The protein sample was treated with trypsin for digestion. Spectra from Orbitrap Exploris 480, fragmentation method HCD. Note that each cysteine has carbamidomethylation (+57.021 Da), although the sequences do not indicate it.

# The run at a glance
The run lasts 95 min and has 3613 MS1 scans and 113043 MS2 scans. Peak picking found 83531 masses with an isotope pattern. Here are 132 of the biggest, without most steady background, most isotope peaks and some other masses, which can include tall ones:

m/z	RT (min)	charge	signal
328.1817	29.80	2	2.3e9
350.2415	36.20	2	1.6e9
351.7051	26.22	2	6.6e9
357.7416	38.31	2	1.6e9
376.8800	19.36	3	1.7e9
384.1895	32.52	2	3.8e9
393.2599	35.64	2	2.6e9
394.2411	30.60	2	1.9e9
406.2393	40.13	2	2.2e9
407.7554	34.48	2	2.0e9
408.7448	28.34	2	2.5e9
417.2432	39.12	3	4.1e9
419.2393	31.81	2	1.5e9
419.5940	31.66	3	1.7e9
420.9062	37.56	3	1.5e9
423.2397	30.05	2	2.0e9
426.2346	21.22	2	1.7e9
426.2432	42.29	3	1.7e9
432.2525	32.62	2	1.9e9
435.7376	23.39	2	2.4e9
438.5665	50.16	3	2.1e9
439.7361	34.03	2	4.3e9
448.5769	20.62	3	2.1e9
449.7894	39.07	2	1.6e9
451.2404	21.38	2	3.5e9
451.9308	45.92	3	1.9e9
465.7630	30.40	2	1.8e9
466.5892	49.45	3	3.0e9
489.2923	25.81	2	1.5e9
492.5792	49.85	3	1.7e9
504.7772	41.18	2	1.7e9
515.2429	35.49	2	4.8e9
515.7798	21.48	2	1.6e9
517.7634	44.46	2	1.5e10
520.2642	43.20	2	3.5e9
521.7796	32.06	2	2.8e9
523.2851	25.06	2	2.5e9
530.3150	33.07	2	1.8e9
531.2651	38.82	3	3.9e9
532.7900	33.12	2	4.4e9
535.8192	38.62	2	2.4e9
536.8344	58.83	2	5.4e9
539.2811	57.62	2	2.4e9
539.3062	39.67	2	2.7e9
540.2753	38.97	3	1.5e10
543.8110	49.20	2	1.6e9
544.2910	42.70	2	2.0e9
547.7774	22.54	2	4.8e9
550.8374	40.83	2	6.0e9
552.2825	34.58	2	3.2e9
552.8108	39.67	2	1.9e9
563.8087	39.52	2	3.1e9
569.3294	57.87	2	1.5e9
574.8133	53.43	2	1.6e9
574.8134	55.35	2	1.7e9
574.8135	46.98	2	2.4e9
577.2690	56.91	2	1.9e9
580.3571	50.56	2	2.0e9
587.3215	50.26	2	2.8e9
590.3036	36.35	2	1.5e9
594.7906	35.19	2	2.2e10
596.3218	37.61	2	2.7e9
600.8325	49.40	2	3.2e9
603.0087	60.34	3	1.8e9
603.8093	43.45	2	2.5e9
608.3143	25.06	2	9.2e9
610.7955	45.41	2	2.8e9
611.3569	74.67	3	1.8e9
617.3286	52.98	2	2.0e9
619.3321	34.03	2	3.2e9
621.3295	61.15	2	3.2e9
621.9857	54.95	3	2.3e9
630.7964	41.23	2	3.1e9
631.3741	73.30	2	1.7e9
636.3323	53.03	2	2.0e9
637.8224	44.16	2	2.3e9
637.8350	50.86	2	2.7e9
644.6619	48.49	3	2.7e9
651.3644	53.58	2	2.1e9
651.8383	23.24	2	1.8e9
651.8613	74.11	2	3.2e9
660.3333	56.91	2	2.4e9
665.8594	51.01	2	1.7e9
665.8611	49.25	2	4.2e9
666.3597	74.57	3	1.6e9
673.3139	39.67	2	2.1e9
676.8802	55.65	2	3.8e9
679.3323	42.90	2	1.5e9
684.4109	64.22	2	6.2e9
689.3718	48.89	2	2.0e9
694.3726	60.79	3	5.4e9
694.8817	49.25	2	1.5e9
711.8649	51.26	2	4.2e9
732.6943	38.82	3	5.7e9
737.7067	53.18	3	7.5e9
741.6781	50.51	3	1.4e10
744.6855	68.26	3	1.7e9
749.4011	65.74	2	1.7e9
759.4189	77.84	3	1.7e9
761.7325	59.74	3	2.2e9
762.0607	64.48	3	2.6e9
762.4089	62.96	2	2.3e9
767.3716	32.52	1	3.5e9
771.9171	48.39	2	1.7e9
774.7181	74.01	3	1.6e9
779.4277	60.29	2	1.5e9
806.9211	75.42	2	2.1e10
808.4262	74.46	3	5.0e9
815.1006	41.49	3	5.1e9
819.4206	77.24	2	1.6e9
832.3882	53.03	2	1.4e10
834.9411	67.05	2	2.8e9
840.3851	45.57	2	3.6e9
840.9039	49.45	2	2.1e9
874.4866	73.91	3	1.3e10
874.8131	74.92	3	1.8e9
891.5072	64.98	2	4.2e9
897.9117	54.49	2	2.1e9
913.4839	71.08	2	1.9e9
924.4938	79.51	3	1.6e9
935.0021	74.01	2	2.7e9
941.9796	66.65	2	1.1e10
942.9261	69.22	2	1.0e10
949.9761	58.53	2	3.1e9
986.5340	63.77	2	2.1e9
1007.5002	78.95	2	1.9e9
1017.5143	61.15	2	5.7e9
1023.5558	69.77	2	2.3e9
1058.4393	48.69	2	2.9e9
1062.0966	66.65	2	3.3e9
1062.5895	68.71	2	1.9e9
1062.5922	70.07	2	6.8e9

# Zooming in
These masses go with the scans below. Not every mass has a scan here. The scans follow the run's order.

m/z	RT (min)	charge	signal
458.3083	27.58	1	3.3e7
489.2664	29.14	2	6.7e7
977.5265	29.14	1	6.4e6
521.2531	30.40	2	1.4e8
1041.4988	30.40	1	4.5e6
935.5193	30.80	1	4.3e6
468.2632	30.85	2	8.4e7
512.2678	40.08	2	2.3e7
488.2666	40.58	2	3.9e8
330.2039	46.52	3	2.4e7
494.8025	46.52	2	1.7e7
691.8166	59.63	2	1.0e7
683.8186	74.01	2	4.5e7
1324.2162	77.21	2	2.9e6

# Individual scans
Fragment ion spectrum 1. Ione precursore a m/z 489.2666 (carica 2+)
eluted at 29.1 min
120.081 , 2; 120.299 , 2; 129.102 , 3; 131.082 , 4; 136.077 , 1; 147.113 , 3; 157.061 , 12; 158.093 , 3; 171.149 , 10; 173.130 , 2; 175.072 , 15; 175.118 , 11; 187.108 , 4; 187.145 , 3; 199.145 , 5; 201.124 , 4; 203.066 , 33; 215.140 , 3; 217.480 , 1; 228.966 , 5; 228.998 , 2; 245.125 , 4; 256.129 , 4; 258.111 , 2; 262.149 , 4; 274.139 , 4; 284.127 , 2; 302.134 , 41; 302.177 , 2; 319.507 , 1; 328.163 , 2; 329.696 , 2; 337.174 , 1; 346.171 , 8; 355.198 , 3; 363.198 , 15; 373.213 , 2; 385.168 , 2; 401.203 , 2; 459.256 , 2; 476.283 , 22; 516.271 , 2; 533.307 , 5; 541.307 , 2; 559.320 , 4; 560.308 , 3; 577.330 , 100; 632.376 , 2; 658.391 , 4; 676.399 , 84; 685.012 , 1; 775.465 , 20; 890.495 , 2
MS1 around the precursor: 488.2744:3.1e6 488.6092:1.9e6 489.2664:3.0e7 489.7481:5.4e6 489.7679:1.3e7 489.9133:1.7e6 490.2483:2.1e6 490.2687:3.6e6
Candidates, best first: {"SDVVTLTSR": "high"}
Labelled peaks: 175.118 = y1 | 262.149 = y2 | 363.198 = y3 | 476.283 = y4 | 577.330 = y5 | 676.399 = y6 | 775.465 = y7 | 890.495 = y8 | 203.066 = b2 | 302.134 = b3 | 401.203 = b4 | 158.093 = y1-NH3 | 245.125 = y2-NH3 | 346.171 = y3-NH3 | 459.256 = y4-NH3 | 559.320 = y5-H2O | 560.308 = y5-NH3 | 658.391 = y6-H2O | 329.696 = y6-H2O²⁺ | 284.127 = b3-H2O | 175.072 = a2 | 274.139 = a3 | 171.149 = int. VV-CO | 173.130 = int. VT-CO | 187.145 = int. TL-CO | 199.145 = int. VV | 201.124 = int. VT | 215.140 = int. TL

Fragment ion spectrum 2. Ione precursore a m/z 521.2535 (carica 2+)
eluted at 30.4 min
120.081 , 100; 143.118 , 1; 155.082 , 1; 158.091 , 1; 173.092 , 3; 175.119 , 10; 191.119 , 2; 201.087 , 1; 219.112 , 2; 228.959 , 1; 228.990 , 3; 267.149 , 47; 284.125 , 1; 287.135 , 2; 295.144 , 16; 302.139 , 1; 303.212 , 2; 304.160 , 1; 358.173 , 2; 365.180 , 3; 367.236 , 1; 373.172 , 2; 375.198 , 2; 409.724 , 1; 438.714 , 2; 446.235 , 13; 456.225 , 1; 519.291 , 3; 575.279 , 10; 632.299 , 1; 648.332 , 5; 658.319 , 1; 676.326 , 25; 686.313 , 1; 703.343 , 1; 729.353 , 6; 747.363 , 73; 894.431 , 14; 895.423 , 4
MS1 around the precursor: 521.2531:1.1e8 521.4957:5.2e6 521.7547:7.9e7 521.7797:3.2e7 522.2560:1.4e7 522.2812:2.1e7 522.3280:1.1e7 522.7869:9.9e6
Candidates, best first: {"FFATEAAER": "high"}
Labelled peaks: 175.119 = y1 | 304.160 = y2 | 375.198 = y3 | 446.235 = y4 | 575.279 = y5 | 676.326 = y6 | 747.363 = y7 | 894.431 = y8 | 295.144 = b2 | 158.091 = y1-NH3 | 287.135 = y2-NH3 | 358.173 = y3-NH3 | 658.319 = y6-H2O | 729.353 = y7-H2O | 365.180 = y7-H2O²⁺ | 438.714 = y8-H2O²⁺ | 267.149 = a2 | 155.082 = int. AT-H2O | 173.092 = int. AT | 191.119 = int. FA-CO | 201.087 = int. EA | 219.112 = int. FA | 373.172 = int. ATEA | 120.081 = F immonium

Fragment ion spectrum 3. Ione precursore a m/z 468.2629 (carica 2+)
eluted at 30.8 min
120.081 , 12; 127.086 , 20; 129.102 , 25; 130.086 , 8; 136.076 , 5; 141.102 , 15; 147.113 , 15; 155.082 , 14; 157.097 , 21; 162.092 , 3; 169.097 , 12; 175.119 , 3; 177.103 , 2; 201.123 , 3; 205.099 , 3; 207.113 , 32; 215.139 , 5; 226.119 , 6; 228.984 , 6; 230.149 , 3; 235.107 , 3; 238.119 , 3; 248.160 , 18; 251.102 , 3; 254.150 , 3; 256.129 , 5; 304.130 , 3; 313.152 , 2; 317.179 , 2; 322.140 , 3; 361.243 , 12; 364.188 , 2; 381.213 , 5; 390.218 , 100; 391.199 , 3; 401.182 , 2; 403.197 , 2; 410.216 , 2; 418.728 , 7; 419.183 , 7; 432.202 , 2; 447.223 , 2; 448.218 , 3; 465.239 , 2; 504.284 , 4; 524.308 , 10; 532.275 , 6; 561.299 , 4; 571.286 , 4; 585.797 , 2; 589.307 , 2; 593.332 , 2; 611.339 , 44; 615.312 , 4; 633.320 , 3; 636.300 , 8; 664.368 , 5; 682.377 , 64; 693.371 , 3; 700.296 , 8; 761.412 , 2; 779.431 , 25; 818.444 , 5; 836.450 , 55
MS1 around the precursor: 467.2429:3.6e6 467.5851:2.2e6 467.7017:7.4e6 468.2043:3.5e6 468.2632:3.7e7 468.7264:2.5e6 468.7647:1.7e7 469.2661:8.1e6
Candidates, best first: {"VGPASYLTK": "high"}
Labelled peaks: 147.113 = y1 | 248.160 = y2 | 361.243 = y3 | 524.308 = y4 | 611.339 = y5 | 682.377 = y6 | 779.431 = y7 | 390.218 = y7²⁺ | 836.450 = y8 | 418.728 = y8²⁺ | 157.097 = b2 | 254.150 = b3 | 130.086 = y1-NH3 | 230.149 = y2-H2O | 593.332 = y5-H2O | 664.368 = y6-H2O | 761.412 = y7-H2O | 381.213 = y7-H2O²⁺ | 818.444 = y8-H2O | 410.216 = y8-NH3²⁺ | 129.102 = a2 | 127.086 = int. GP-CO | 141.102 = int. PA-CO | 155.082 = int. GP | 169.097 = int. PA | 215.139 = int. LT | 226.119 = int. GPA | 238.119 = int. PAS-H2O | 251.102 = int. SY | 256.129 = int. PAS | 304.130 = int. ASY-H2O | 313.152 = int. GPAS | 322.140 = int. ASY | 364.188 = int. SYL | 532.275 = int. PASYL | 633.320 = int. PASYLT | 136.076 = Y immonium

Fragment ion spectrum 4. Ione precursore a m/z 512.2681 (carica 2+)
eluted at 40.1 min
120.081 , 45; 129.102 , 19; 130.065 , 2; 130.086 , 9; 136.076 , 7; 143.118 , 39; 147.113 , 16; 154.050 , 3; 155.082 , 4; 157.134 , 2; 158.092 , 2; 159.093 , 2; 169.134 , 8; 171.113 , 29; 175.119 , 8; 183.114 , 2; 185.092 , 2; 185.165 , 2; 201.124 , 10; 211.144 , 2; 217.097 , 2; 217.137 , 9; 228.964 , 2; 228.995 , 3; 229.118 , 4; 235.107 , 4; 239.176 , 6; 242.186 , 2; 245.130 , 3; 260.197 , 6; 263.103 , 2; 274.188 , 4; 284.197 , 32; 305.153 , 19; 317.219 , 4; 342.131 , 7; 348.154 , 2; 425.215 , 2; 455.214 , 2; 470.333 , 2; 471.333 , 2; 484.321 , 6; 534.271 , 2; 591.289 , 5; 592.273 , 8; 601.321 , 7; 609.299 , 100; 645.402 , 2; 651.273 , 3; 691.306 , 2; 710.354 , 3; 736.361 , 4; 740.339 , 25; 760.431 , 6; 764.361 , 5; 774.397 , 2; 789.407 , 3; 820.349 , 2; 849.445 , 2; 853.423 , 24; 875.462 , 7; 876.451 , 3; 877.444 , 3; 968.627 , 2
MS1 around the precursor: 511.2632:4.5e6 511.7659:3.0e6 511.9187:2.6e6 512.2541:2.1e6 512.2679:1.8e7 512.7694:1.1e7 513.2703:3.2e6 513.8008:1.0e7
Candidates, best first: {"GILMPSYSR": "medium"}
Labelled peaks: 175.119 = y1 | 425.215 = y3 | 609.299 = y5 | 305.153 = y5²⁺ | 740.339 = y6 | 853.423 = y7 | 171.113 = b2 | 284.197 = b3 | 158.092 = y1-NH3 | 591.289 = y5-H2O | 592.273 = y5-NH3 | 143.118 = a2 | 185.092 = int. PS | 217.137 = int. LM-CO | 245.130 = int. LM | 348.154 = int. PSY | 136.076 = Y immonium

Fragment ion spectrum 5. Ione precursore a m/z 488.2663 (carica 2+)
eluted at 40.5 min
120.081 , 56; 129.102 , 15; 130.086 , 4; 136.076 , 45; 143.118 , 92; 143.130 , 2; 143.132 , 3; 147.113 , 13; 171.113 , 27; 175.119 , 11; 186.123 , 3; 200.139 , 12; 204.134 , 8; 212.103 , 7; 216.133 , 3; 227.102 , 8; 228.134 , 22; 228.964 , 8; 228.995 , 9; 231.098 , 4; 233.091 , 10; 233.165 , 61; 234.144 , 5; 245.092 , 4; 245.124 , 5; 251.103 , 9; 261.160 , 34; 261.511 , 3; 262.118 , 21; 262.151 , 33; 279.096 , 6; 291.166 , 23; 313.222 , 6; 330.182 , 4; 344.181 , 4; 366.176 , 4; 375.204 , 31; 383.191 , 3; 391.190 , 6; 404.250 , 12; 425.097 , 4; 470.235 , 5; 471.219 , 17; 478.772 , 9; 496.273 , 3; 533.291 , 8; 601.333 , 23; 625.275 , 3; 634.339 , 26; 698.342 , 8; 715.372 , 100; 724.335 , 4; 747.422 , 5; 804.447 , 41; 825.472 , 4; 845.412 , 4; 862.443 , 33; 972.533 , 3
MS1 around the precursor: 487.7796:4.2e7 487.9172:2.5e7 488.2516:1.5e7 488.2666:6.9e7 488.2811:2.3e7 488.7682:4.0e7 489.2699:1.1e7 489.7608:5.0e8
Candidates, best first: {"IFNIPESR": "high"}
Labelled peaks: 175.119 = y1 | 262.151 = y2 | 391.190 = y3 | 601.333 = y5 | 715.372 = y6 | 862.443 = y7 | 261.160 = b2 | 375.204 = b3 | 245.124 = y2-NH3 | 470.235 = y4-H2O | 471.219 = y4-NH3 | 698.342 = y6-NH3 | 845.412 = y7-NH3 | 233.165 = a2 | 200.139 = int. NI-CO | 227.102 = int. PE | 228.134 = int. NI | 262.118 = int. FN | 120.081 = F immonium

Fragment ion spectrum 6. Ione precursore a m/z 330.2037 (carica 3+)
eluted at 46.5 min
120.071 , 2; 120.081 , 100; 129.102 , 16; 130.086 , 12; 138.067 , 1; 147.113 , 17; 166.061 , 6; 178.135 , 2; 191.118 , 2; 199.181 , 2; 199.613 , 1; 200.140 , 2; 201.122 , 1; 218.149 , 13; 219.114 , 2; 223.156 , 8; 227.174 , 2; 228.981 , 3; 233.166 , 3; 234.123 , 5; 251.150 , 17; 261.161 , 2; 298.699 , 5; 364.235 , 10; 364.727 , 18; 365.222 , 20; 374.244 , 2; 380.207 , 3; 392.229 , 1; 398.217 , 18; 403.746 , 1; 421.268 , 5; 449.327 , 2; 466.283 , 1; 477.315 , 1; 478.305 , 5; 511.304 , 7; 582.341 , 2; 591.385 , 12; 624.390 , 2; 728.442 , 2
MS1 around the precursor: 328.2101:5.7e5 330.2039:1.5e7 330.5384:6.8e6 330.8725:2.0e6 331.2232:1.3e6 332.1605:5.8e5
Candidates, best first: {"FLHLIFAK": "high"}
Labelled peaks: 147.113 = y1 | 218.149 = y2 | 365.222 = y3 | 478.305 = y4 | 591.385 = y5 | 728.442 = y6 | 364.727 = y6²⁺ | 421.268 = y7²⁺ | 261.161 = b2 | 398.217 = b3 | 199.613 = b3²⁺ | 511.304 = b4 | 624.390 = b5 | 129.102 = y1-H2O | 130.086 = y1-NH3 | 200.140 = y2-H2O | 201.122 = y2-NH3 | 380.207 = b3-H2O | 233.166 = a2 | 191.118 = int. FA-CO | 199.181 = int. LI-CO | 219.114 = int. FA | 223.156 = int. LH-CO | 227.174 = int. LI | 251.150 = int. LH | 364.235 = int. LHL | 374.244 = int. LIF | 477.315 = int. LHLI | 120.081 = F immonium

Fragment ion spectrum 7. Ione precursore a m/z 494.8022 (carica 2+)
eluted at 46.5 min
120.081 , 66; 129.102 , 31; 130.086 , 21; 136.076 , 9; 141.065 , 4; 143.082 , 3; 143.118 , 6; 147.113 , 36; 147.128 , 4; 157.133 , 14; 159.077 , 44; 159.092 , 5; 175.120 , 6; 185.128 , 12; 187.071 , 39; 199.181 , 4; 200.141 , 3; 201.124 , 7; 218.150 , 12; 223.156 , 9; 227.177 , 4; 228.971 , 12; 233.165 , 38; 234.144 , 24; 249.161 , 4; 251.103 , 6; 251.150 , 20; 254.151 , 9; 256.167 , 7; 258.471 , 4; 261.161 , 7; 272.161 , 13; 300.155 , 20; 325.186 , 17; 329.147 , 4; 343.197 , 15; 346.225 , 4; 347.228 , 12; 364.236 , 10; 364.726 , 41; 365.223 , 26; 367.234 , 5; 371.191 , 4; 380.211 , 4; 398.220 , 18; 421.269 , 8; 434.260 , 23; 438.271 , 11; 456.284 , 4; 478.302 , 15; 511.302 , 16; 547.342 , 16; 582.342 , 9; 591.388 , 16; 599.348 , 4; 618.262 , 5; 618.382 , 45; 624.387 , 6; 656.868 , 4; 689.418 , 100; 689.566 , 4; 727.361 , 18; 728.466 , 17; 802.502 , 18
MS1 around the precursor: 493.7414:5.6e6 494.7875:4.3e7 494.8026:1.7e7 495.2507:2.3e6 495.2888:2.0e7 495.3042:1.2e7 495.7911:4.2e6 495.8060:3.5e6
Same neutral mass as scan 6, in a different charge state and at about the same time. The peaks in common include that scan's b4, b5, y1, y2, y4, y5, y6²⁺ and y7²⁺.
Candidates, best first: {"FLHLIFAK": "high"}
Labelled peaks: 147.113 = y1 | 218.150 = y2 | 478.302 = y4 | 591.388 = y5 | 364.726 = y6²⁺ | 421.269 = y7²⁺ | 261.161 = b2 | 398.220 = b3 | 511.302 = b4 | 624.387 = b5 | 129.102 = y1-H2O | 130.086 = y1-NH3 | 200.141 = y2-H2O | 201.124 = y2-NH3 | 380.211 = b3-H2O | 233.165 = a2 | 364.236 = int. LHL | 120.081 = F immonium

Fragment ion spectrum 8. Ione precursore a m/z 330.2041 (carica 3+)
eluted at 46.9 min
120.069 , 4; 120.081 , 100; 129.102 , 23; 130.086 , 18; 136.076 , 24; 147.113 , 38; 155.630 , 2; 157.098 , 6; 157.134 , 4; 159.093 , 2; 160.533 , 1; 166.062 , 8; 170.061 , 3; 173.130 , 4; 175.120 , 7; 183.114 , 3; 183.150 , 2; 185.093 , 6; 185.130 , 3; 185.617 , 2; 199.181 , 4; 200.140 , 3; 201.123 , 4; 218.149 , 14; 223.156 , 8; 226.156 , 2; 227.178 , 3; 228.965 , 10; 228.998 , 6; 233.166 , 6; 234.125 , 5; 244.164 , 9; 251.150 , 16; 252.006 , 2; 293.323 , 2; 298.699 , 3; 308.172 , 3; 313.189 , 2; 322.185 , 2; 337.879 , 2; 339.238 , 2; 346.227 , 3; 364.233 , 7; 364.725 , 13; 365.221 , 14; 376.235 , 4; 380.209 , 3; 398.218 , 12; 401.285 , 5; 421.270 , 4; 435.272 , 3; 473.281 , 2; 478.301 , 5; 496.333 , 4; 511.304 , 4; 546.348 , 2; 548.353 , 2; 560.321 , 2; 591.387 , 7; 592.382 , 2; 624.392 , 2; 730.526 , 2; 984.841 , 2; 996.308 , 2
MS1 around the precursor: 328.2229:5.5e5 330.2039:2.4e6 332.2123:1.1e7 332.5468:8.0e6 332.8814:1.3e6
The same neutral mass as scan 7, at another charge and at about the same time. Shared peaks include that scan's b4, b5, y1, y2, y4, y5, y6²⁺ and y7²⁺.
Candidates, best first: {"FLHLIFAK": "high"}
Labelled peaks: 147.113 = y1 | 218.149 = y2 | 365.221 = y3 | 183.114 = y3²⁺ | 478.301 = y4 | 591.387 = y5 | 364.725 = y6²⁺ | 421.270 = y7²⁺ | 398.218 = b3 | 511.304 = b4 | 624.392 = b5 | 129.102 = y1-H2O | 130.086 = y1-NH3 | 200.140 = y2-H2O | 201.123 = y2-NH3 | 380.209 = b3-H2O | 233.166 = a2 | 199.181 = int. LI-CO | 223.156 = int. LH-CO | 227.178 = int. LI | 251.150 = int. LH | 364.233 = int. LHL | 120.081 = F immonium

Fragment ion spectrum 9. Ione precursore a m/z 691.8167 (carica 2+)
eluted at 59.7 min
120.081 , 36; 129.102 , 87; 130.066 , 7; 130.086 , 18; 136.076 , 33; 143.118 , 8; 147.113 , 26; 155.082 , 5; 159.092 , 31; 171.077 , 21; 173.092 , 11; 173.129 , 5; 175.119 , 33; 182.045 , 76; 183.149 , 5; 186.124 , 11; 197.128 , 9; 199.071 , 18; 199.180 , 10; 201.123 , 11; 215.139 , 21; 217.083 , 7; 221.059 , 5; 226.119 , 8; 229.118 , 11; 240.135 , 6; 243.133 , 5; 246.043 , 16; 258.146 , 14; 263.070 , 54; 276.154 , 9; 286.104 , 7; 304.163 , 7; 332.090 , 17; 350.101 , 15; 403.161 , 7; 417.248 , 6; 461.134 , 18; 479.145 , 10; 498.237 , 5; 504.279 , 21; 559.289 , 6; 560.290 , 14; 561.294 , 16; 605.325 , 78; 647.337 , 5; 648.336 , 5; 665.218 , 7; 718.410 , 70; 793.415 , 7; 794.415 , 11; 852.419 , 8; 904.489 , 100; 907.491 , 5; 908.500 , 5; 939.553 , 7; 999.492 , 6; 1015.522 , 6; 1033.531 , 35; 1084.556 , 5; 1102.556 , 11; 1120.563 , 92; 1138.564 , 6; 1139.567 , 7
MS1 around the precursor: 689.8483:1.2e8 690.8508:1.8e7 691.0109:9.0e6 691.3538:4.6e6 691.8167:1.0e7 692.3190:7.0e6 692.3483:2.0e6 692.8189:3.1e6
Candidates, best first: {"DM[Oxidation]SEWITSLER": "fairly high"}
Labelled peaks: 175.119 = y1 | 304.163 = y2 | 417.248 = y3 | 504.279 = y4 | 605.325 = y5 | 718.410 = y6 | 904.489 = y7 | 1033.531 = y8 | 1120.563 = y9 | 263.070 = b2 | 350.101 = b3 | 479.145 = b4 | 665.218 = b5 | 1015.522 = y8-H2O | 1102.556 = y9-H2O | 199.071 = b2-CH4SO | 286.104 = b3-CH4SO | 332.090 = b3-H2O | 461.134 = b4-H2O | 173.129 = int. SL-CO | 197.128 = int. IT-H2O | 201.123 = int. SL | 215.139 = int. IT | 217.083 = int. SE | 243.133 = int. LE | 403.161 = int. SEW | 159.092 = W immonium

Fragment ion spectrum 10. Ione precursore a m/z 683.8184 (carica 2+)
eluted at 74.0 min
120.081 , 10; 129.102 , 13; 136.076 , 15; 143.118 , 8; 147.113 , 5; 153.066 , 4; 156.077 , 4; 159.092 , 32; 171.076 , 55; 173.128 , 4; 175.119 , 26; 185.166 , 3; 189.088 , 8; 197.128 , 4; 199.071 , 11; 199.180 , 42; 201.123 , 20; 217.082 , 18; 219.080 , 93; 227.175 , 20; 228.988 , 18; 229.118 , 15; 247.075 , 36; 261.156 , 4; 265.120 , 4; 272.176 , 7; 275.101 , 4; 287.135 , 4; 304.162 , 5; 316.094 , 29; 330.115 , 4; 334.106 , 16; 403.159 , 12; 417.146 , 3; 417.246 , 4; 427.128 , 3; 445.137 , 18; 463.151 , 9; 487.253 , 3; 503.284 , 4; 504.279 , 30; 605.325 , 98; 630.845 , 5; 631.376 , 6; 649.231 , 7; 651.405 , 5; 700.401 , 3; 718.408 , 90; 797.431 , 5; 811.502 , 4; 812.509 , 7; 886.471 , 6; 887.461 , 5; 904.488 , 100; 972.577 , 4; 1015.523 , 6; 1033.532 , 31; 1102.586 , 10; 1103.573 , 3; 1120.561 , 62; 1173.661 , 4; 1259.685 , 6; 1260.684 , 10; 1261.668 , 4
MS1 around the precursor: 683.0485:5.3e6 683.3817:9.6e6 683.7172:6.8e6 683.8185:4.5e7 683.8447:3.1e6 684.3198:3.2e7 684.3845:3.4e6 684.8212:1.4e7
Relative to scan 9, this peptide measures about 16.00 Da lighter. The peaks in common include that scan's y2, y3, y4, y5, y6, y7, y8 and y9. Shifted by that mass: that scan's b2 to 247.075, b3 to 334.106, b4 to 463.151, b5 to 649.231.
Candidates, best first: {"DMSEWITSLER": "fairly high"}
Labelled peaks: 175.119 = y1 | 304.162 = y2 | 417.246 = y3 | 504.279 = y4 | 605.325 = y5 | 718.408 = y6 | 904.488 = y7 | 1033.532 = y8 | 1120.561 = y9 | 247.075 = b2 | 334.106 = b3 | 463.151 = b4 | 649.231 = b5 | 287.135 = y2-NH3 | 487.253 = y4-NH3 | 700.401 = y6-H2O | 886.471 = y7-H2O | 887.461 = y7-NH3 | 1015.523 = y8-H2O | 316.094 = b3-H2O | 445.137 = b4-H2O | 219.080 = a2 | 171.076 = int. TS-H2O | 173.128 = int. SL-CO | 189.088 = int. TS | 199.071 = int. SE-H2O | 201.123 = int. SL | 217.082 = int. SE | 403.159 = int. SEW | 159.092 = W immonium

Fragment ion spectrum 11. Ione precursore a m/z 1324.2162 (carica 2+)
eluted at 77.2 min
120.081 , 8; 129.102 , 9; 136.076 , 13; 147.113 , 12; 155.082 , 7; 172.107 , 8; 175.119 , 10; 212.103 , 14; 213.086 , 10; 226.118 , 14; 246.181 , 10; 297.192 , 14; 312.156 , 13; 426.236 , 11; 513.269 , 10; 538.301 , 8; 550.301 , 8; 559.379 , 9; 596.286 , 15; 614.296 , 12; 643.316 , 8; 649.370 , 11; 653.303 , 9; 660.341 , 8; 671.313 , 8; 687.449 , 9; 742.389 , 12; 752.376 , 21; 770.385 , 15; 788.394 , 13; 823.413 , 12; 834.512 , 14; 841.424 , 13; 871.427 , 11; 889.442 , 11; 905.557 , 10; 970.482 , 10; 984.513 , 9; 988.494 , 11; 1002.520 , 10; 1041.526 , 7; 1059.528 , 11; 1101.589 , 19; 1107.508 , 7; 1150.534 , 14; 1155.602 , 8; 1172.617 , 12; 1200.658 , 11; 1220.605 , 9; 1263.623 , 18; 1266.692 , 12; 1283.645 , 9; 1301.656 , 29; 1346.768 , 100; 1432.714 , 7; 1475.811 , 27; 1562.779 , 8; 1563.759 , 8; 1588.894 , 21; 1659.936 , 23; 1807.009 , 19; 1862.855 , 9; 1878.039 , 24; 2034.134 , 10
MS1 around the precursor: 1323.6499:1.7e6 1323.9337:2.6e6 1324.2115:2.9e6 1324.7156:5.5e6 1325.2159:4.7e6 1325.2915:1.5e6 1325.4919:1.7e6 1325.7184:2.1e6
Candidates, best first: {"GPGLTGMGVAFALEPGSSLAFQTLVVK": "high"}
Labelled peaks: 147.113 = y1 | 246.181 = y2 | 559.379 = y5 | 687.449 = y6 | 834.512 = y7 | 905.557 = y8 | 1346.768 = y13 | 1475.811 = y14 | 1588.894 = y15 | 1659.936 = y16 | 1807.009 = y17 | 1878.039 = y18 | 2034.134 = y20 | 155.082 = b2 | 212.103 = b3 | 426.236 = b5 | 614.296 = b7 | 671.313 = b8 | 770.385 = b9 | 841.424 = b10 | 988.494 = b11 | 1059.528 = b12 | 1172.617 = b13 | 1301.656 = b14 | 129.102 = y1-H2O | 596.286 = b7-H2O | 653.303 = b8-H2O | 752.376 = b9-H2O | 823.413 = b10-H2O | 970.482 = b11-H2O | 1041.526 = b12-H2O | 1283.645 = b14-H2O | 742.389 = a9 | 513.269 = int. PGSSLA | 120.081 = F immonium

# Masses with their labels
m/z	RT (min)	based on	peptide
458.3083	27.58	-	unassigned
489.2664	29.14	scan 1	SDVVTLTSR
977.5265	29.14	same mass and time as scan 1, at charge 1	SDVVTLTSR
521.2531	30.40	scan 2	FFATEAAER
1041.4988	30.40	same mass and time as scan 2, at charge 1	FFATEAAER
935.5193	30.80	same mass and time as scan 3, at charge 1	VGPASYLTK
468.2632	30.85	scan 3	VGPASYLTK
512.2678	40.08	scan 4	GILMPSYSR (uncertain)
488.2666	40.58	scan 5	IFNIPESR
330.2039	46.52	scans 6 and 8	FLHLIFAK
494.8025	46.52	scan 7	FLHLIFAK
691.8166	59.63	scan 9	DM[Oxidation]SEWITSLER
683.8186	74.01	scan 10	DMSEWITSLER
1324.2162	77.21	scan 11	GPGLTGMGVAFALEPGSSLAFQTLVVK